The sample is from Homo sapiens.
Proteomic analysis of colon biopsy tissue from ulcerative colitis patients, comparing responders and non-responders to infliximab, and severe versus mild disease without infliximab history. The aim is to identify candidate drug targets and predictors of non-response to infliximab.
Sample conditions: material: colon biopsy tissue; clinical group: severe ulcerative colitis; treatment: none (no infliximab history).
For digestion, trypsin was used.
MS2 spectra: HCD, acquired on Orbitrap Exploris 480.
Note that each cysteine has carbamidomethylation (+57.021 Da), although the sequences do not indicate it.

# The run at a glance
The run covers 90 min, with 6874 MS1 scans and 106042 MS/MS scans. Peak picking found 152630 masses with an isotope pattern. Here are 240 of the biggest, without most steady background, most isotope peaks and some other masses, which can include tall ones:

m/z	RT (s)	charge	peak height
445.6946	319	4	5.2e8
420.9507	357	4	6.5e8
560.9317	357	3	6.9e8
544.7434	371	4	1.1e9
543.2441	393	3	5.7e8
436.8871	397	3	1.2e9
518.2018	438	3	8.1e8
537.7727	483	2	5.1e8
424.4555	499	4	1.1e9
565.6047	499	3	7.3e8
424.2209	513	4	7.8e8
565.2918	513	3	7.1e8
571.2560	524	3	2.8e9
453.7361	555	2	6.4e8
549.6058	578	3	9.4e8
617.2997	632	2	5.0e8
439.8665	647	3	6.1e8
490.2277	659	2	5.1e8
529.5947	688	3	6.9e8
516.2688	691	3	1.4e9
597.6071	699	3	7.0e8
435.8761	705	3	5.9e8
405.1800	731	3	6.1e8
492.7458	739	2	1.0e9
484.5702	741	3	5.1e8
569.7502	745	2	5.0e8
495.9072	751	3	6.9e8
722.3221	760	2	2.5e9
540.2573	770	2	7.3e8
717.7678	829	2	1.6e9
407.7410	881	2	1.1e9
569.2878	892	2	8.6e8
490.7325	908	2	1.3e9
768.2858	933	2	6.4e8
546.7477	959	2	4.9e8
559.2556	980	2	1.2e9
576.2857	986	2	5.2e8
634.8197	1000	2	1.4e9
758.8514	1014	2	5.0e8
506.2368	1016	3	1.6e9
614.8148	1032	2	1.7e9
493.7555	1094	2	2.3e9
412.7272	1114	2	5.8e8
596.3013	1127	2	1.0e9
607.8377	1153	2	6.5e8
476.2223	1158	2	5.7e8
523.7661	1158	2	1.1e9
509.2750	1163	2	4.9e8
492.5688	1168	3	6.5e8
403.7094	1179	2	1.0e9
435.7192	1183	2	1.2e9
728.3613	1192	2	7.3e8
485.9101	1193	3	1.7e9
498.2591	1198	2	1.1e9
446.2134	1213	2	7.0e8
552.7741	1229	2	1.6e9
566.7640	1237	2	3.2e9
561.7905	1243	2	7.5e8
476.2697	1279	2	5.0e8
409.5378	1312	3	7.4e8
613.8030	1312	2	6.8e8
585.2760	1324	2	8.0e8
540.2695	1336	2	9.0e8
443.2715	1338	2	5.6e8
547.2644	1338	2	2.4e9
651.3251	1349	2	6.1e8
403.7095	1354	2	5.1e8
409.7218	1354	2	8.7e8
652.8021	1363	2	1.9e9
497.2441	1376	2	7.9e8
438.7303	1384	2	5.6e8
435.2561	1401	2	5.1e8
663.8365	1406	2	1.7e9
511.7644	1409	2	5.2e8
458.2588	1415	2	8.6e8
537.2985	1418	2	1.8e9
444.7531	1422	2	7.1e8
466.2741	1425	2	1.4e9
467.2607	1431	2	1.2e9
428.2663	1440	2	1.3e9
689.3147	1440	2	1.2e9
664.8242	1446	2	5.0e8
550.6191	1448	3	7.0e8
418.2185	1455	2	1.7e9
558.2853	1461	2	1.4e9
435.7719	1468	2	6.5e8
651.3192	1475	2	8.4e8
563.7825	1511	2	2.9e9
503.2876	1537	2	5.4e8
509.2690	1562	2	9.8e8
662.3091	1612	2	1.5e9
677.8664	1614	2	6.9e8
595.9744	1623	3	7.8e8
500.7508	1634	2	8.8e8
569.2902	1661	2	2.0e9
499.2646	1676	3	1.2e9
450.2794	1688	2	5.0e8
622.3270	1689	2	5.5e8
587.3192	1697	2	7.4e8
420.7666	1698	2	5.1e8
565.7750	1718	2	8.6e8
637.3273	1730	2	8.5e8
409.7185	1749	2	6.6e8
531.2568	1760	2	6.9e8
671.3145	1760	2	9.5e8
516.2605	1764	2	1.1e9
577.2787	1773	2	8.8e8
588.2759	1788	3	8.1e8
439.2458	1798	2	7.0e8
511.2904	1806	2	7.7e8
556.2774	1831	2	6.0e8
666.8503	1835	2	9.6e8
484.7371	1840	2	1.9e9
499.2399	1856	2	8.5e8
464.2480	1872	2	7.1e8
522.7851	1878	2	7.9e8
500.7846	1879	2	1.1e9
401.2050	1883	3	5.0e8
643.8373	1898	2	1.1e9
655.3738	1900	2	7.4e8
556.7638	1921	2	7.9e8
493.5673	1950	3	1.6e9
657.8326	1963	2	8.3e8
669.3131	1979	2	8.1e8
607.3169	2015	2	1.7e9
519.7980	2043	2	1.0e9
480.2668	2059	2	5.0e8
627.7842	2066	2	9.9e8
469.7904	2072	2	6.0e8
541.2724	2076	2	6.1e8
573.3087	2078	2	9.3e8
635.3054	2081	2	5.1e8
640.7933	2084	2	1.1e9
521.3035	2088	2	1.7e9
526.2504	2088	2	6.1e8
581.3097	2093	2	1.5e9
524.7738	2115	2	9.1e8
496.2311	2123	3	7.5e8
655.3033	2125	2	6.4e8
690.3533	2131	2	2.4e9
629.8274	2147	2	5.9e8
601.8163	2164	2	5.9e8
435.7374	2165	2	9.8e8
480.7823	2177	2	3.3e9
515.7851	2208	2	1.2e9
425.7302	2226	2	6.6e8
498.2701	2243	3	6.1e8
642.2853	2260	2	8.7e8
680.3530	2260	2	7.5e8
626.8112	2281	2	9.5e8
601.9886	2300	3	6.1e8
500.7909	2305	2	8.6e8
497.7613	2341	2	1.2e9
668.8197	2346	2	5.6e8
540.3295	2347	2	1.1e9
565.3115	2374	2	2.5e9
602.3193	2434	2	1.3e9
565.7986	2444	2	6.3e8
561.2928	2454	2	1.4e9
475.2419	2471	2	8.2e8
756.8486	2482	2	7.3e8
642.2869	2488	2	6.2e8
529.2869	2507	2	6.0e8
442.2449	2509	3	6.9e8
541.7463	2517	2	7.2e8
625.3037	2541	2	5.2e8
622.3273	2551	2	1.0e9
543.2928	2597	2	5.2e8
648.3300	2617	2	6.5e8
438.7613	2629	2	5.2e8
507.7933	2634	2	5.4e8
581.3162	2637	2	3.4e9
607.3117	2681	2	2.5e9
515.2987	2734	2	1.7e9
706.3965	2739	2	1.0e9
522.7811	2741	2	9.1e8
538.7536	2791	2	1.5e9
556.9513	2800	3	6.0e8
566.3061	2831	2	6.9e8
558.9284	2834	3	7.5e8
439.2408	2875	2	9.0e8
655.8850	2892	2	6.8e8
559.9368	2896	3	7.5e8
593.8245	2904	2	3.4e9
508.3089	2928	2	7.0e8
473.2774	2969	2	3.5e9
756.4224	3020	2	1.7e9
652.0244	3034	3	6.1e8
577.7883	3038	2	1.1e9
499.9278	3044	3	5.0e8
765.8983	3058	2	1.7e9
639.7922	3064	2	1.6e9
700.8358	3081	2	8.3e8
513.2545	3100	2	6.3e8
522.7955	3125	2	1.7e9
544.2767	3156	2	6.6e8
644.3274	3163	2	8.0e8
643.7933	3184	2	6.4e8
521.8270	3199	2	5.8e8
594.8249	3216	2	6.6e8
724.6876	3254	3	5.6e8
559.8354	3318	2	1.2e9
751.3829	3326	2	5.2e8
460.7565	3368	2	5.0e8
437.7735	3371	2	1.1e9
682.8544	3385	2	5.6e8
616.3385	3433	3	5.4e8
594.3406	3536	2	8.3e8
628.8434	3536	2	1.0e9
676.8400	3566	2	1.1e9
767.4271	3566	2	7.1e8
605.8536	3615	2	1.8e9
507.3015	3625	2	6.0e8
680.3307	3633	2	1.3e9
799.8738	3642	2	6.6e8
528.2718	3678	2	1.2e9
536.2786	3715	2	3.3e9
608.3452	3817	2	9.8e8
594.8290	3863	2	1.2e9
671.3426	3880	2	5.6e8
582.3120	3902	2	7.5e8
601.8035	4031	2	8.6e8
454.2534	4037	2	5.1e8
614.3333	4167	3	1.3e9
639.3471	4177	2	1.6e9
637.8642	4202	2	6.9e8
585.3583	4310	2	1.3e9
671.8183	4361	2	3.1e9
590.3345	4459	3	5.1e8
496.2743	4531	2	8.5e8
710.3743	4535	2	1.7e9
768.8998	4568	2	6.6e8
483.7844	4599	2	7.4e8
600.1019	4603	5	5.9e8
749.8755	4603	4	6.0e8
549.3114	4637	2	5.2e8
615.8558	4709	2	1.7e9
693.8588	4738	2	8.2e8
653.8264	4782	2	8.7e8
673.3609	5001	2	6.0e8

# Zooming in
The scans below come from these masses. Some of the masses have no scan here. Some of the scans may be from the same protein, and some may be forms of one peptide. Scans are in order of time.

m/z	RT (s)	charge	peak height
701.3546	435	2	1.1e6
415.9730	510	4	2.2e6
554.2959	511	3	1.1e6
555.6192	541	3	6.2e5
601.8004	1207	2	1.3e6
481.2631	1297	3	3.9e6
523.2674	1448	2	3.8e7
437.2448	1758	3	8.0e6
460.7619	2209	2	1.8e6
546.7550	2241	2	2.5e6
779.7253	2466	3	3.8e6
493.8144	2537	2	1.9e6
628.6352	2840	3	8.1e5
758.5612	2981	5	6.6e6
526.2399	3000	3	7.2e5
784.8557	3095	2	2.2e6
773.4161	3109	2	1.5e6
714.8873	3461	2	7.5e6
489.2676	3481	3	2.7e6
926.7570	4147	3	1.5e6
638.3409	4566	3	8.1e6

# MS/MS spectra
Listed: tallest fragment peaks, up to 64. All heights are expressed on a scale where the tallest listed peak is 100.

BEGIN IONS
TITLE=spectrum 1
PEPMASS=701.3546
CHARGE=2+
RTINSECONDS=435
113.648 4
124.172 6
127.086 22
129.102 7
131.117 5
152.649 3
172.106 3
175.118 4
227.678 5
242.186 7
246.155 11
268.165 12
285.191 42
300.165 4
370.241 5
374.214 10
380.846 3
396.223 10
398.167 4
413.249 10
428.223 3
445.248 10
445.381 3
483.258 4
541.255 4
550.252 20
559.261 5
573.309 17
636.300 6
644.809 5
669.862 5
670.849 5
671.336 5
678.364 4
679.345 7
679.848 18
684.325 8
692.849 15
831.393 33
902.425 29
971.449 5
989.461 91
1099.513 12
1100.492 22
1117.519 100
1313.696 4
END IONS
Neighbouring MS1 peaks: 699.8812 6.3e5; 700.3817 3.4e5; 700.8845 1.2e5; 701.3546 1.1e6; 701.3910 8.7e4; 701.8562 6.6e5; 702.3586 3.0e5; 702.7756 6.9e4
Peptide call: LK(carb)QSAEEQAQAR
Reliability: 90%
Peak annotations: 175.118 y1; 246.155 y2; 268.165 b2-NH3; 285.191 b2; 300.165 K(carb)Q internal; 374.214 y3; 396.223 b3-NH3; 413.249 b3; 428.223 y4-NH3; 445.248 y4; 483.258 b4-NH3; 550.252 y10-H2O++; 559.261 y10++; 573.309 y5; 636.300 y11-NH3++; 644.809 y11++; 692.849 prec-NH3++; 831.393 y7; 902.425 y8; 971.449 y9-H2O; 989.461 y9; 1099.513 y10-H2O; 1100.492 y10-NH3; 1117.519 y10

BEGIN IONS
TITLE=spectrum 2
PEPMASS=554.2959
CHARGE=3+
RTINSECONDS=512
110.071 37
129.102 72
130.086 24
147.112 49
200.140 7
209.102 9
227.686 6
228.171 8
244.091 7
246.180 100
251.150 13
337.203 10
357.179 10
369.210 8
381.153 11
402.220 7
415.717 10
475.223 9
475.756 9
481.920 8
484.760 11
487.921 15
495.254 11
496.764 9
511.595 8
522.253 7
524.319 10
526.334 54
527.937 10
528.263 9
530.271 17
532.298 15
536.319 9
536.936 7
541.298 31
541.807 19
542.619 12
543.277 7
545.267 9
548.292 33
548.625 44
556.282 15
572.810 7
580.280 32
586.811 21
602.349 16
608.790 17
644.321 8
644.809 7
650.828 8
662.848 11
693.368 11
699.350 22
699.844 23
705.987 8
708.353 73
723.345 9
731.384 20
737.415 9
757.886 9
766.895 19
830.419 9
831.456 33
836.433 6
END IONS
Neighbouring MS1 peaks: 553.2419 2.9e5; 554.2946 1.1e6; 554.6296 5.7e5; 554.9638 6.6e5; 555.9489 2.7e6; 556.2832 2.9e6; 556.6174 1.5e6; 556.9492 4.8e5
Peptide call: KAHQDIHTQLQDVK
Reliability: 99%
Peak annotations: 110.071 H immonium; 129.102 y1-H2O; 130.086 y1-NH3; 147.112 y1; 200.140 b2; 209.102 AH internal; 228.171 y2-H2O; 244.091 QD internal; 246.180 y2; 251.150 IH internal; 337.203 b3; 357.179 QDI internal; 381.153 HQD internal; 415.717 b7++; 475.756 y8-H2O++; 484.760 y8++; 487.921 y12+++; 511.595 y13+++; 530.271 b9++; 532.298 y9-H2O++; 541.298 y9++; 548.292 prec-H2O+++; 548.625 prec-NH3+++; 580.280 b5; 586.811 b10++; 602.349 y5; 662.848 y11++; 693.368 b6; 699.350 b12-H2O++; 699.844 b12-NH3++; 708.353 b12++; 731.384 y12++; 757.886 b13++; 766.895 y13++; 830.419 b7; 831.456 y7

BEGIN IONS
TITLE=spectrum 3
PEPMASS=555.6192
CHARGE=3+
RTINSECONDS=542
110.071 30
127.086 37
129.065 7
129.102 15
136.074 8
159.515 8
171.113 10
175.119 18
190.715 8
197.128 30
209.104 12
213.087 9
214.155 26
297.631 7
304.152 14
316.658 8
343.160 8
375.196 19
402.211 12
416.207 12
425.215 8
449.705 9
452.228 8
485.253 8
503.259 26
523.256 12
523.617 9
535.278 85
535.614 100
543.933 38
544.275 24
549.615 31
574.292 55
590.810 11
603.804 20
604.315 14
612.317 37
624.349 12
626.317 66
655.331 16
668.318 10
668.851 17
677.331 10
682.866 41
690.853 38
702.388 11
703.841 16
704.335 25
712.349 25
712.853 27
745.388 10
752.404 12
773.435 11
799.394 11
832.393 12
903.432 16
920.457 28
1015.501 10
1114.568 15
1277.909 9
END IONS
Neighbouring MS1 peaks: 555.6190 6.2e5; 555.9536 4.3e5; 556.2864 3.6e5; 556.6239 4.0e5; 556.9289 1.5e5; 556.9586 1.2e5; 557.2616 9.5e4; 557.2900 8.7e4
Peptide call: QLAEAHAQAK(carb)AQAER
Reliability: 90%
Peak annotations: 110.071 H immonium; 175.119 y1; 214.155 a2; 316.658 b6-H2O++; 375.196 y3; 416.207 b8-H2O++; 425.215 b8++; 452.228 b9-NH3++; 485.253 y4-H2O; 503.259 y4; 549.615 prec-H2O+++; 574.292 y5; 603.804 y11-NH3++; 612.317 y11++; 668.318 y12-NH3++; 703.841 y13-NH3++; 704.335 b7-NH3; 712.349 y13++; 712.853 y13++ M+1; 745.388 y6; 799.394 y7-NH3; 832.393 b8-NH3; 903.432 b9-NH3; 920.457 b9

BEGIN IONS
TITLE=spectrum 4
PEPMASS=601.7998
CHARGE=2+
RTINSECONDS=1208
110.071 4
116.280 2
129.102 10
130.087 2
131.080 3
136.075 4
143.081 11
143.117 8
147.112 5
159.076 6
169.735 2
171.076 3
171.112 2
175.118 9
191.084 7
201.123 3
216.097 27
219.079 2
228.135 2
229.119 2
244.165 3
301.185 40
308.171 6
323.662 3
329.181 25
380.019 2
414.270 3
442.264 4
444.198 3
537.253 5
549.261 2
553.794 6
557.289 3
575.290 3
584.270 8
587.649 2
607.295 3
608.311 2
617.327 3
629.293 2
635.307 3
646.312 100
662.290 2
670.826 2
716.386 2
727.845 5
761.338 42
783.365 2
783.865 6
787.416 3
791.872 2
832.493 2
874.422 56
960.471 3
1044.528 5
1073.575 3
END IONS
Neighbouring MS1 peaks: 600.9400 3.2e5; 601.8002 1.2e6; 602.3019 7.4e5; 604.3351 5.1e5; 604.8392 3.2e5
Peptide call: TGGIIDPSTGER
Reliability: 99%
Peak annotations: 131.080 a2; 143.117 GI-CO internal; 159.076 b2; 171.112 GI internal; 175.118 y1; 201.123 ID-CO internal; 216.097 b3; 228.135 GGI internal; 229.119 ID internal; 301.185 a4; 323.662 y6++; 329.181 b4; 414.270 a5; 442.264 b5; 549.261 y5; 557.289 b6; 646.312 y6; 761.338 y7; 874.422 y8; 1044.528 y10

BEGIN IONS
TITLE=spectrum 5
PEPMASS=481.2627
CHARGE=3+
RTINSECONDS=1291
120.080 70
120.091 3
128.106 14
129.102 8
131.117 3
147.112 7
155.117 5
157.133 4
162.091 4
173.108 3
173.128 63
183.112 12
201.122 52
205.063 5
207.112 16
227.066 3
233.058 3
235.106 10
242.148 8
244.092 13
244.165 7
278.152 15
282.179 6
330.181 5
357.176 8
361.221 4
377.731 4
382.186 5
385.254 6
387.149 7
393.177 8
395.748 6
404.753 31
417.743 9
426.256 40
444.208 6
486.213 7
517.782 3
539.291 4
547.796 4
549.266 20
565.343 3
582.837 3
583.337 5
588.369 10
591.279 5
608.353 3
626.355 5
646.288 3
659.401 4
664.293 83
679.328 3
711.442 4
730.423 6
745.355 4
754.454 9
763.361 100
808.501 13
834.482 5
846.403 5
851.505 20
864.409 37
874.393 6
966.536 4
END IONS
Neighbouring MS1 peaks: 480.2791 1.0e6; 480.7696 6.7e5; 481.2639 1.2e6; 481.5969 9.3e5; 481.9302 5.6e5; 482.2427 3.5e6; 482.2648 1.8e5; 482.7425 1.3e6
Peptide call: FSLQDPPNKK(carb)PK
Reliability: 45%
Could also be: FSLQDPPNK(carb)KPK - 45%
The peaks do not settle the modification site.
Peak annotations (top candidate): 120.080 F immonium; 129.102 y1-H2O; 147.112 y1; 207.112 a2; 235.106 b2; 244.165 y2; 330.181 b3-H2O; 357.176 LQD internal; 377.731 y6++; 417.743 y7-NH3++; 426.256 y7++; 444.208 SLQD internal; 539.291 y9-NH3++; 547.796 y9++; 591.279 b5; 608.353 PPNKK(carb) internal; 754.454 y6; 834.482 y7-NH3; 851.505 y7; 966.536 y8

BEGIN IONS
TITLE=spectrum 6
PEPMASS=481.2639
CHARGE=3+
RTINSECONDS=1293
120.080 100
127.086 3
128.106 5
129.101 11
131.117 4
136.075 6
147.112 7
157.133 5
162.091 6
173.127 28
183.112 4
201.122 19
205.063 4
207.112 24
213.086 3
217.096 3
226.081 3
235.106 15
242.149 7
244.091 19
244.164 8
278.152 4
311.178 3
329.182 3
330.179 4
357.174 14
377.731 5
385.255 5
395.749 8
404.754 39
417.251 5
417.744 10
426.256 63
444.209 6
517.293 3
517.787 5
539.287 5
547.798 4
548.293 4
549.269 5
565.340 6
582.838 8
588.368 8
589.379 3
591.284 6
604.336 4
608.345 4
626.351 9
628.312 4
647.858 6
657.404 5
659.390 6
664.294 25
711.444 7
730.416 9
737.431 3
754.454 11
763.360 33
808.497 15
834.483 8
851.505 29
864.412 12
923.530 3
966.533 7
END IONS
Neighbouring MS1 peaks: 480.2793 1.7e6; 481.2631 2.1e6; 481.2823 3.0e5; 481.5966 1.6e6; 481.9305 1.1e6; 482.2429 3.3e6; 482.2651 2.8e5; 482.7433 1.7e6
Peptide call: FSLQDPPNKK(carb)PK
Reliability: 50%
Could also be: FSLQDPPNK(carb)KPK - 40%
The peaks do not settle the modification site.
Peak annotations (top candidate): 120.080 F immonium; 129.101 y1-H2O; 147.112 y1; 173.127 SL-CO internal; 183.112 SL-H2O internal; 201.122 SL internal; 207.112 a2; 213.086 DP internal; 217.096 b2-H2O; 235.106 b2; 242.149 LQ internal; 244.091 QD internal; 244.164 y2; 329.182 SLQ internal; 330.179 b3-H2O; 357.174 LQD internal; 377.731 y6++; 417.744 y7-NH3++; 426.256 y7++; 444.209 SLQD internal; 539.287 y9-NH3++; 547.798 y9++; 604.336 y10++; 608.345 PPNKK(carb) internal; 647.858 y11++; 657.404 y5; 737.431 y6-NH3; 754.454 y6; 834.483 y7-NH3; 851.505 y7; 966.533 y8

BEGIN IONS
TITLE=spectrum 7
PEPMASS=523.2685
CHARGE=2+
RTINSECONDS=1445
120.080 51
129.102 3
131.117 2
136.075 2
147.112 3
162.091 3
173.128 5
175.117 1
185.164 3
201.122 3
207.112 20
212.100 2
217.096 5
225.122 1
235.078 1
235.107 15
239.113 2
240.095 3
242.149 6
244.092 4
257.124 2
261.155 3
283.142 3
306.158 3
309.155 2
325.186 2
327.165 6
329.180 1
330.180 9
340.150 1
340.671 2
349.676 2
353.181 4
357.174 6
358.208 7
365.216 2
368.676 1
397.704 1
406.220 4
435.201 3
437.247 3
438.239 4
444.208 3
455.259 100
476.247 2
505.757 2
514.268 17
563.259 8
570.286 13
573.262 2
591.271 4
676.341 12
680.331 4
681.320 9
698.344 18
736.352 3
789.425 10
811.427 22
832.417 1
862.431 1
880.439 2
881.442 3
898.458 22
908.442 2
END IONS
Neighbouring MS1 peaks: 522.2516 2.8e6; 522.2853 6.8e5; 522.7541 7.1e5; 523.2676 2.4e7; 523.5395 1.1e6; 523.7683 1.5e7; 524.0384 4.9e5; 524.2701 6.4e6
Peptide call: FSLQDPPNK
Reliability: 99%
Peak annotations: 120.080 F immonium; 129.102 y1-H2O; 147.112 y1; 173.128 SL-CO internal; 201.122 SL internal; 207.112 a2; 212.100 PN internal; 217.096 b2-H2O; 235.107 b2; 242.149 LQ internal; 244.092 QD internal; 261.155 y2; 309.155 PPN internal; 329.180 SLQ internal; 330.180 b3-H2O; 340.671 y6-H2O++; 349.676 y6++; 357.174 LQD internal; 358.208 y3; 397.704 y7-NH3++; 406.220 y7++; 437.247 y4-H2O; 444.208 SLQD internal; 455.259 y4; 476.247 b4; 570.286 y5; 573.262 b5-H2O; 591.271 b5; 680.331 y6-H2O; 681.320 y6-NH3; 698.344 y6; 811.427 y7; 898.458 y8

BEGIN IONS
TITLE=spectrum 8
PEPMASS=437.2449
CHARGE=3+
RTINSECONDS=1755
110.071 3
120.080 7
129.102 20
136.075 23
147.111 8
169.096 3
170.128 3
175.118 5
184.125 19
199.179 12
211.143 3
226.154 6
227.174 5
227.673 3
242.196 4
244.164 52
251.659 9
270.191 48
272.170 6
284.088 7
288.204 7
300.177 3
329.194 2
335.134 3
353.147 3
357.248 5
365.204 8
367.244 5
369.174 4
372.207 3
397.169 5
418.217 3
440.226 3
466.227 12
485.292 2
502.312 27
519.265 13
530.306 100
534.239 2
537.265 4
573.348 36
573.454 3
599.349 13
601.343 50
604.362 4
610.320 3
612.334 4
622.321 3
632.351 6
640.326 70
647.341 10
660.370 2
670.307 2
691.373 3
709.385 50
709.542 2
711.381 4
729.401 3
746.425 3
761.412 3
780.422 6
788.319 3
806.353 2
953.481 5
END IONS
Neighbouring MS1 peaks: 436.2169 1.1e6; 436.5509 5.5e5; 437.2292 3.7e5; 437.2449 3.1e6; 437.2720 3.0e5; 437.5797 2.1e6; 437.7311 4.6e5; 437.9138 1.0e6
Peptide call: RIPYAPS(-h2o)GEIPK
Reliability: 50%
Could also be: RIPYAPSGE(-h2o)IPK - 40%
The peaks do not settle the modification site.
Peak annotations (top candidate): 129.102 y1-H2O; 136.075 Y immonium; 147.111 y1; 169.096 AP internal; 175.118 b3-H2O++; 184.125 b3++; 211.143 IP internal; 226.154 y2-H2O; 242.196 a2; 244.164 y2; 270.191 b2; 357.248 y3; 367.244 b3; 369.174 S(-h2o)GEI internal; 466.227 PS(-h2o)GEI internal; 502.312 a4; 530.306 b4; 573.348 a5; 601.343 b5; 612.334 y6; 691.373 y7-H2O; 709.385 y7; 780.422 y8; 953.481 b9

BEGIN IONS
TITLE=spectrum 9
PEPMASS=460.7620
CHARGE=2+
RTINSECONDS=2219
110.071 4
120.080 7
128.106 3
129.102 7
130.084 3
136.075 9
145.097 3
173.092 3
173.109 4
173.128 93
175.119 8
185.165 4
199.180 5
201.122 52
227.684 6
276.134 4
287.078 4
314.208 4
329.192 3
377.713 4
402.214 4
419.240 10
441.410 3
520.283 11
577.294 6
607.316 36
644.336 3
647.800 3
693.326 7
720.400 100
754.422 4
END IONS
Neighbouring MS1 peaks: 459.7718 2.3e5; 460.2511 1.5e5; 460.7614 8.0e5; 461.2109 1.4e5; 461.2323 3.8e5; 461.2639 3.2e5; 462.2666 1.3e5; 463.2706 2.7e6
Peptide call: TVLSTPFR
Reliability: 99%
Peak annotations: 120.080 F immonium; 173.128 a2; 175.119 y1; 201.122 b2; 314.208 b3; 402.214 y3-NH3; 419.240 y3; 520.283 y4; 607.316 y5; 720.400 y6

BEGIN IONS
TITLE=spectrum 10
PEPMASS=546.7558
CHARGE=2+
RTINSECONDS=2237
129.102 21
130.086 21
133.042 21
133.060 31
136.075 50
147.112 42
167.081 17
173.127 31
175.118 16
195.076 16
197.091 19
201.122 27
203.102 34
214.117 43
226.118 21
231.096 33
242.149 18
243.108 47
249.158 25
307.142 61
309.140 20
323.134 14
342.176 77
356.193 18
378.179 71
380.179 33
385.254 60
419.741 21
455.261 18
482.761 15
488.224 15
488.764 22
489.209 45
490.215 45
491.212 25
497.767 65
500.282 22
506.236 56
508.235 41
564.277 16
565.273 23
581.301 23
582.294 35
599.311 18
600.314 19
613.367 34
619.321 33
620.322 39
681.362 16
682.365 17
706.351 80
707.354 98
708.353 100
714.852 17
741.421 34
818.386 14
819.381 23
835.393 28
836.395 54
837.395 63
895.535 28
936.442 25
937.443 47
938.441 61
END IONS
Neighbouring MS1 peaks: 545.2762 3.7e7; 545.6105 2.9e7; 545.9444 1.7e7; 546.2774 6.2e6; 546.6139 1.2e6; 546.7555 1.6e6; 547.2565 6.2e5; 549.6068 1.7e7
Peptide call: no peptide assigned

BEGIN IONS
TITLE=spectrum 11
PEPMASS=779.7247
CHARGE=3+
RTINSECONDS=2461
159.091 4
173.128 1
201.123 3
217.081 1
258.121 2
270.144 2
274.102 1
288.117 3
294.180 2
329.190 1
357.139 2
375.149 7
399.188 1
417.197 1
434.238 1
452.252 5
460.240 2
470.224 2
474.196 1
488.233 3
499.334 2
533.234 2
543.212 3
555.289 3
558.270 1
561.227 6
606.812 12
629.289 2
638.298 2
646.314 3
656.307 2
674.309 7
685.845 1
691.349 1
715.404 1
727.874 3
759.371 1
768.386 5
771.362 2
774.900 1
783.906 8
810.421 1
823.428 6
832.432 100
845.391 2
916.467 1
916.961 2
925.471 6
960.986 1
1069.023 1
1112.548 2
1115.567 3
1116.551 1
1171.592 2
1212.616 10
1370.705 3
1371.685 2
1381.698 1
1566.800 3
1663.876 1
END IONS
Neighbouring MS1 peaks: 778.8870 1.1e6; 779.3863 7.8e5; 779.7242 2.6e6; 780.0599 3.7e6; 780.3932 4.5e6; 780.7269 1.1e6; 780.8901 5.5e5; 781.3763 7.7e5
Peptide call: none found

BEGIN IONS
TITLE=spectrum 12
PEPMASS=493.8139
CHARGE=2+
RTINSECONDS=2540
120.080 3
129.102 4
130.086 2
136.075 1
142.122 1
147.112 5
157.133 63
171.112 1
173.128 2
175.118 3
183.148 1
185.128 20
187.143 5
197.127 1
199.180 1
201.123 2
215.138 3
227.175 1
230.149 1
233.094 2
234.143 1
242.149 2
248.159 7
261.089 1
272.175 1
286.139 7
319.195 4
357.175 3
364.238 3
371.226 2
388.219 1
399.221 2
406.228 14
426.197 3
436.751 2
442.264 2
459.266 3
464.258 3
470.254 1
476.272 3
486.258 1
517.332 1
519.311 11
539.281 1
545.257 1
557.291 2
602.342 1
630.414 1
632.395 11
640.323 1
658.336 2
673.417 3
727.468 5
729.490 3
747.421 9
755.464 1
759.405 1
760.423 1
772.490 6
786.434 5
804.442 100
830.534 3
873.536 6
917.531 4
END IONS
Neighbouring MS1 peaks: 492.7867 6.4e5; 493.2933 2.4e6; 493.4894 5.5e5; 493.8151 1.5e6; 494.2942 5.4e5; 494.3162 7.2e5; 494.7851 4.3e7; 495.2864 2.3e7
Peptide call: ITVEK(carb)IIK
Reliability: 40%
Could also be: none of these - 60%
Peak annotations: 129.102 y1-H2O; 130.086 y1-NH3; 147.112 y1; 187.143 a2; 197.127 b2-H2O; 215.138 b2; 673.417 y5; 755.464 y6-NH3; 772.490 y6; 873.536 y7

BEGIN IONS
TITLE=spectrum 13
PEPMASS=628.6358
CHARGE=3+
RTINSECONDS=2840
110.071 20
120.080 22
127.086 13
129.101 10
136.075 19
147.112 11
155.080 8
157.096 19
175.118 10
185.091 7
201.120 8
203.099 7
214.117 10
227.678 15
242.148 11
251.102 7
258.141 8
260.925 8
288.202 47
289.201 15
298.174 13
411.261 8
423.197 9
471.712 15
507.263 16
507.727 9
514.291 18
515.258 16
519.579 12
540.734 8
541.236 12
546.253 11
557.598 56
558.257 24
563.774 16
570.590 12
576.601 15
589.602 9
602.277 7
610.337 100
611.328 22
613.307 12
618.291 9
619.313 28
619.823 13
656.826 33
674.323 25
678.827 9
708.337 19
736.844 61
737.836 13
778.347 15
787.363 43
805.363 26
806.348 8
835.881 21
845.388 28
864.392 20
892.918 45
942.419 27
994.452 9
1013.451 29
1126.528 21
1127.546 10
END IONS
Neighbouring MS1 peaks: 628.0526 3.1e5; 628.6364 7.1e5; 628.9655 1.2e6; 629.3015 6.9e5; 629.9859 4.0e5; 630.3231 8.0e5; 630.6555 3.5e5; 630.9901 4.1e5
Peptide call: VGGPTCSVIAHMCPEIR
Reliability: 99%
Peak annotations: 110.071 H immonium; 127.086 GP-CO internal; 129.101 a2; 155.080 GP internal; 157.096 b2; 175.118 y1; 214.117 b3; 288.202 y2; 471.712 y7++; 514.291 y4; 557.598 y14+++; 563.774 y9++; 576.601 y15+++; 613.307 y10++; 656.826 y11++; 674.323 y5; 736.844 y12++; 778.347 y13-H2O++; 787.363 y13++; 805.363 y6; 835.881 y14++; 864.392 y15++; 892.918 y16++; 942.419 y7; 1013.451 y8; 1126.528 y9

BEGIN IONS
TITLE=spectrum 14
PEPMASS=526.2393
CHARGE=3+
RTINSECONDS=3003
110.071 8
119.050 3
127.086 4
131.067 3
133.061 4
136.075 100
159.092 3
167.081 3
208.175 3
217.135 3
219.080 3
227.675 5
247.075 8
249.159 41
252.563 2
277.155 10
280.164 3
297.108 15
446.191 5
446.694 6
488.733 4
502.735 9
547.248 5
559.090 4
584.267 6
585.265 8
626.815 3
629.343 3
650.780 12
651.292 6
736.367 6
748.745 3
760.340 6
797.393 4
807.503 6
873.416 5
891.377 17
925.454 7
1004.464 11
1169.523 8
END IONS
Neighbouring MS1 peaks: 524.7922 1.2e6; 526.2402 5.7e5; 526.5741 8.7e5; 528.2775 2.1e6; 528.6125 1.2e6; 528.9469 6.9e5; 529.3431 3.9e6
Peptide call: YLMDEGAHLHIYD
Reliability: 99%
Peak annotations: 110.071 H immonium; 136.075 Y immonium; 219.080 MD-CO internal; 247.075 MD internal; 249.159 a2; 277.155 b2; 297.108 y2; 547.248 y4; 584.267 b10++; 585.265 y10++; 650.780 y11++; 797.393 y6; 925.454 y8; 1169.523 y10

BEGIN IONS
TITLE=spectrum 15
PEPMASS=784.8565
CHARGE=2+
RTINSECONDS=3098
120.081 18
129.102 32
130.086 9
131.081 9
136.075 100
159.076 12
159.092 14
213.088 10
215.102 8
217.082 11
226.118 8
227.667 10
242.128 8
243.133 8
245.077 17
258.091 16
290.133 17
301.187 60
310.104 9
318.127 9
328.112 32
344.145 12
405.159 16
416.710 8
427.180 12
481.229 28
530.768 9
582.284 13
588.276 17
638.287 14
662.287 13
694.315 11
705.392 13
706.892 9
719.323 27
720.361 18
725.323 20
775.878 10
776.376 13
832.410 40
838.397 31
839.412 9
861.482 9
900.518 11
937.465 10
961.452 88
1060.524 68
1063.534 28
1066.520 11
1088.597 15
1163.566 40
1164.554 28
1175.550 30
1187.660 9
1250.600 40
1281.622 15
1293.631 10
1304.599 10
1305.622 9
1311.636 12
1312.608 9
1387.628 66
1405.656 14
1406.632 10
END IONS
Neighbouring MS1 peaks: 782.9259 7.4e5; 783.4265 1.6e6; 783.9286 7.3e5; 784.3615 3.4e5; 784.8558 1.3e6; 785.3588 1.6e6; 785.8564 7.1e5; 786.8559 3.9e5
Peptide call: SAESMSDGVGSFLPGK
Reliability: 90%
Peak annotations: 120.081 F immonium; 129.102 y1-H2O; 130.086 y1-NH3; 131.081 a2; 159.076 b2; 301.187 y3; 705.392 y7; 861.482 y9; 1063.534 y11; 1281.622 y13

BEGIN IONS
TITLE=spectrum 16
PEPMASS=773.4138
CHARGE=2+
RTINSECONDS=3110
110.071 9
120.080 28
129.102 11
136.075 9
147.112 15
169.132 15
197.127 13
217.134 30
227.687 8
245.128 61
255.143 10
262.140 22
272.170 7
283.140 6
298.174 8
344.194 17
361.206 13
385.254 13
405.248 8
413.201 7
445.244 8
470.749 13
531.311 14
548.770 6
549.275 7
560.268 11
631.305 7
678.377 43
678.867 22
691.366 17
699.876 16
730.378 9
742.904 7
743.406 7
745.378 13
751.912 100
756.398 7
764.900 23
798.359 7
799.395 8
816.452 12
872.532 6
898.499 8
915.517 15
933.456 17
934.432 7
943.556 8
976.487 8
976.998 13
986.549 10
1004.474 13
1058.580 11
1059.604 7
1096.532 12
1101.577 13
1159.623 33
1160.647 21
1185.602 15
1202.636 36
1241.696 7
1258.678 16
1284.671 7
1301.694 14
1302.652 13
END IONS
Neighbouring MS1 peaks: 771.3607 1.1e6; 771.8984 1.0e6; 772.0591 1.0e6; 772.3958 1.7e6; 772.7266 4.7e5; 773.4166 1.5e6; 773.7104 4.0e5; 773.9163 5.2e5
Peptide call: FPVTDAVNK(carb)GLVDK
Reliability: 85%
Could also be: none of these - 15%
Peak annotations: 120.080 F immonium; 129.102 y1-H2O; 147.112 y1; 169.132 PV-CO internal; 197.127 PV internal; 217.134 a2; 245.128 b2; 262.140 y2; 298.174 PVT internal; 344.194 b3; 361.206 y3; 413.201 PVTD internal; 445.244 b4; 531.311 y5; 560.268 b5; 631.305 b6; 691.366 b13-H2O++; 699.876 y13++; 730.378 b7; 764.900 prec-NH3++; 816.452 y7; 898.499 y8-NH3; 915.517 y8; 986.549 y9; 1101.577 y10; 1185.602 y11-NH3; 1202.636 y11; 1284.671 b12; 1301.694 y12

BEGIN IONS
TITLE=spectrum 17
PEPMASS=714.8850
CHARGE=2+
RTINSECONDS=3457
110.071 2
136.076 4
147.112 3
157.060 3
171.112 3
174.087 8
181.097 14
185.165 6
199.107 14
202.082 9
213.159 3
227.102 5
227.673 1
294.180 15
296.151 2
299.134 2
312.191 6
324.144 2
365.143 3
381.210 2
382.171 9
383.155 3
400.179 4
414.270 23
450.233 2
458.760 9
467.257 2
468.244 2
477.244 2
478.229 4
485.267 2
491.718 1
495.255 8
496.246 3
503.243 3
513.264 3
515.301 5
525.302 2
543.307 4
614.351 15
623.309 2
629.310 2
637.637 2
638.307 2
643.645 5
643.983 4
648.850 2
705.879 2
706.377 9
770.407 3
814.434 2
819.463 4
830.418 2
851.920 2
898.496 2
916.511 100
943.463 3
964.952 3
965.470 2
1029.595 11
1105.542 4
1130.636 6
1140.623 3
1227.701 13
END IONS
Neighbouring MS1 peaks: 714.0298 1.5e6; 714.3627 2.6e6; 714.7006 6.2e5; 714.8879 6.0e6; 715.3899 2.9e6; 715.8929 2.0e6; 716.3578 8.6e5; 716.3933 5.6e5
Peptide call: NSPTLPIYEPGLK
Reliability: 99%
Peak annotations: 136.076 Y immonium; 147.112 y1; 171.112 GL internal; 174.087 a2; 181.097 PT-H2O internal; 199.107 PT internal; 202.082 b2; 227.102 EP internal; 294.180 PTL-H2O internal; 299.134 b3; 312.191 PTL internal; 382.171 b4-H2O; 383.155 b4-NH3; 400.179 b4; 414.270 y4; 458.760 y8++; 485.267 a5; 495.255 b5-H2O; 513.264 b5; 515.301 y9++; 525.302 y5-H2O; 543.307 y5; 614.351 y11++; 705.879 prec-H2O++; 706.377 y6; 819.463 y7; 898.496 y8-H2O; 916.511 y8; 1029.595 y9; 1130.636 y10; 1227.701 y11

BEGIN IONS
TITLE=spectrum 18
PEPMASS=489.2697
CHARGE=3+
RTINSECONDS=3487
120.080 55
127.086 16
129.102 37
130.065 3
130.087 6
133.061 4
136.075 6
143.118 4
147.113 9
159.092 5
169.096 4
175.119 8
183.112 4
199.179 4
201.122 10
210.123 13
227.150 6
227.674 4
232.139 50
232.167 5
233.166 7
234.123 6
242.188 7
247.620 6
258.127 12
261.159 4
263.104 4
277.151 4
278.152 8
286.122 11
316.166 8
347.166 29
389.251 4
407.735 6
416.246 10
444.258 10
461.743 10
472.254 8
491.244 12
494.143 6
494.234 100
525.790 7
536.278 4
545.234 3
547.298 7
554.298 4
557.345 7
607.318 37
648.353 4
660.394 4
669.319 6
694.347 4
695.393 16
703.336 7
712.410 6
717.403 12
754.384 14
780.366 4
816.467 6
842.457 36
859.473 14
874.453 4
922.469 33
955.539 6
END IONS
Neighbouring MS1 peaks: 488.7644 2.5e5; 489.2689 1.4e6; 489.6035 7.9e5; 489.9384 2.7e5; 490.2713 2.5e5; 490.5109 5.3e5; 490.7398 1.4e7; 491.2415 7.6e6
Peptide call: K(carb)MLKPAFIFDGR
Reliability: 45%
Could also be: KMLK(carb)PAFIFDGR - 40%; none of these - 15%
The peaks do not settle the modification site.
Peak annotations (top candidate): 120.080 F immonium; 169.096 PA internal; 175.119 y1; 232.139 y2; 233.166 FI-CO internal; 242.188 LK internal; 247.620 y4++; 261.159 FI internal; 286.122 b2-NH3; 316.166 PAF internal; 347.166 y3; 444.258 KPAF internal; 461.743 y8++; 494.234 y4; 525.790 y9++; 607.318 y5; 695.393 b6-NH3; 712.410 b6; 754.384 y6; 842.457 b7-NH3; 859.473 b7; 922.469 y8; 955.539 b8-NH3

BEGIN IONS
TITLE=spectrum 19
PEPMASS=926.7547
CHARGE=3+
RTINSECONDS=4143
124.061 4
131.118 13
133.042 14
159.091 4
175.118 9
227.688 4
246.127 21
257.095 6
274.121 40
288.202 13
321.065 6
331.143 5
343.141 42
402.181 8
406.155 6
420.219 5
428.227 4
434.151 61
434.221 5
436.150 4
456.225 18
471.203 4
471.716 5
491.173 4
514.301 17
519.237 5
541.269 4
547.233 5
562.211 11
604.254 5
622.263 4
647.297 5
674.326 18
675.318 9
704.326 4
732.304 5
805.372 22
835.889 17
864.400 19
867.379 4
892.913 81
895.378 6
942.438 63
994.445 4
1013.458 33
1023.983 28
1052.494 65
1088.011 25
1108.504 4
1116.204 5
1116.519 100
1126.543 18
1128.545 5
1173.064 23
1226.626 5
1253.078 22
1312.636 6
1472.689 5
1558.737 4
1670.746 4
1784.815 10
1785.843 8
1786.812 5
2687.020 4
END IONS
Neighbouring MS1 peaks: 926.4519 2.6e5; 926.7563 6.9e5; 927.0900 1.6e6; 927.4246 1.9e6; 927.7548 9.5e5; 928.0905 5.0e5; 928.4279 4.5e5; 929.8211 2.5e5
Relative to scan 13, the neutral mass is about 894.36 Da heavier. The peaks in common include scan 13's y6, y7, y7++, y8, y9, y14++, y15++ and y16++.
Peptide call: ICCIGAGYVGGPTCSVIAHMCPEIR
Reliability: 99%
Peak annotations: 133.042 C(cam) immonium; 175.118 y1; 246.127 a2; 274.121 b2; 288.202 y2; 321.065 CC internal; 331.143 CIG internal; 402.181 CIGA internal; 406.155 a3; 434.151 b3; 471.716 y7++; 491.173 CCIG internal; 514.301 y4; 519.237 a4; 547.233 b4; 604.254 b5; 674.326 y5; 732.304 b7; 805.372 y6; 835.889 y14++; 864.400 y15++; 867.379 a8; 892.913 y16++; 895.378 b8; 942.438 y7; 994.445 b9; 1013.458 y8; 1023.983 y18++; 1052.494 y19++; 1088.011 y20++; 1108.504 b11; 1116.519 y21++; 1126.543 y9; 1173.064 y22++; 1253.078 y23++; 1312.636 y11; 1472.689 y12; 1784.815 y16

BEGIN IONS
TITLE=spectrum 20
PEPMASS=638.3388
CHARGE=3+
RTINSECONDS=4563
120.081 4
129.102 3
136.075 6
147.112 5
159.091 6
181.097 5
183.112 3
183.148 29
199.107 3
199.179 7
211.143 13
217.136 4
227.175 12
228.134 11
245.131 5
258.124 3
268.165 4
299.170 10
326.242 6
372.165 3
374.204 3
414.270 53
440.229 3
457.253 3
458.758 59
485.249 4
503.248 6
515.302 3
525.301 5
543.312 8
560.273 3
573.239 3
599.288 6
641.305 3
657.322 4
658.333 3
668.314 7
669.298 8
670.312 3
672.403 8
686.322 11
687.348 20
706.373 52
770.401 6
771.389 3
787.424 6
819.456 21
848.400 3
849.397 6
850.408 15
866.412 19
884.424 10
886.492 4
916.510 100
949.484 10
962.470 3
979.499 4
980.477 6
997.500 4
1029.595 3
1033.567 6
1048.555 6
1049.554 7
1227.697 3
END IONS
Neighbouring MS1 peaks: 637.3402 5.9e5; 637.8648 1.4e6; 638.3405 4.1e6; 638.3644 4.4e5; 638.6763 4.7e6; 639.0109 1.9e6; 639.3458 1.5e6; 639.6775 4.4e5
Compared with scan 17, this peptide measures about 484.24 Da heavier. Recurring here: scan 17's y5, y6, y7, y8, y8++, y9, y9++ and y11. Moved by the same mass: scan 17's b2 to 686.322 (b6 here), b4 to 884.424 (b8 here), b5 to 997.500 (b9 here).
Peptide call: INAWNSPTLPIYEPGLK
Reliability: 99%
Peak annotations: 129.102 y1-H2O; 136.075 Y immonium; 147.112 y1; 159.091 W immonium; 181.097 PT-H2O internal; 183.148 LP-CO internal; 199.107 PT internal; 211.143 LP internal; 228.134 b2; 258.124 AW internal; 268.165 PGL internal; 299.170 b3; 372.165 NAW internal; 374.204 PIY internal; 414.270 y4; 457.253 a4; 458.758 y8++; 485.249 b4; 503.248 PIYE internal; 515.302 y9++; 525.301 y5-H2O; 543.312 y5; 599.288 b5; 657.322 PIYEPG internal; 668.314 b6-H2O; 669.298 b6-NH3; 686.322 b6; 706.373 y6; 819.456 y7; 866.412 b8-H2O; 884.424 b8; 916.510 y8; 979.499 b9-H2O; 980.477 b9-NH3; 997.500 b9; 1029.595 y9; 1227.697 y11

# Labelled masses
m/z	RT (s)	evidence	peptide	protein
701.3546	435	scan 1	LK(carb)QSAEEQAQAR	PLEC
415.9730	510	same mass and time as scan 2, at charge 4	KAHQDIHTQLQDVK	GOLIM4
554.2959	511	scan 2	KAHQDIHTQLQDVK	GOLIM4
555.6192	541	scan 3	QLAEAHAQAK(carb)AQAER	PLEC
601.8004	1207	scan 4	TGGIIDPSTGER	PLEC
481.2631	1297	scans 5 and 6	FSLQDPPNKK(carb)PK (site uncertain)	UGDH
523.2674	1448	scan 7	FSLQDPPNK	UGDH
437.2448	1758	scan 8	RIPYAPS(-h2o)GEIPK (site uncertain)	UGDH
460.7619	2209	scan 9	TVLSTPFR	CDC5L
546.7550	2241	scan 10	no label	-
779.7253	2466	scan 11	no label	-
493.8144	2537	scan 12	ITVEK(carb)IIK (only a guess)	PLEC, if the peptide is right
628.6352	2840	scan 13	VGGPTCSVIAHMCPEIR	UGDH
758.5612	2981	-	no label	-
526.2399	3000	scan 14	YLMDEGAHLHIYD	UGDH
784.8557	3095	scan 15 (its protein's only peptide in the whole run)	SAESMSDGVGSFLPGK	GAB2 (rests on one peptide)
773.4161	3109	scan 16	FPVTDAVNK(carb)GLVDK	PLEC
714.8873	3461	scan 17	NSPTLPIYEPGLK	UGDH
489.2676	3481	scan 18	K(carb)MLKPAFIFDGR (site uncertain)	UGDH
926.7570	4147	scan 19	ICCIGAGYVGGPTCSVIAHMCPEIR	UGDH
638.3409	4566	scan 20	INAWNSPTLPIYEPGLK	UGDH

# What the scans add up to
- Scans 1, 3, 4 and 16: 4 peptides of Plectin (PLEC, Q15149). These scans cover residues 1511-1525, 2254-2265 and 4455-4480 of its 4684 residues. Scan 12 may belong here too.
- Scans 5, 6, 7, 8, 13, 14, 17, 18, 19 and 20: 9 peptides of UDP-glucose 6-dehydrogenase (UGDH, O60701). These scans cover residues 7-31, 42-58, 356-368, 431-442 and 470-493 of its 494 residues.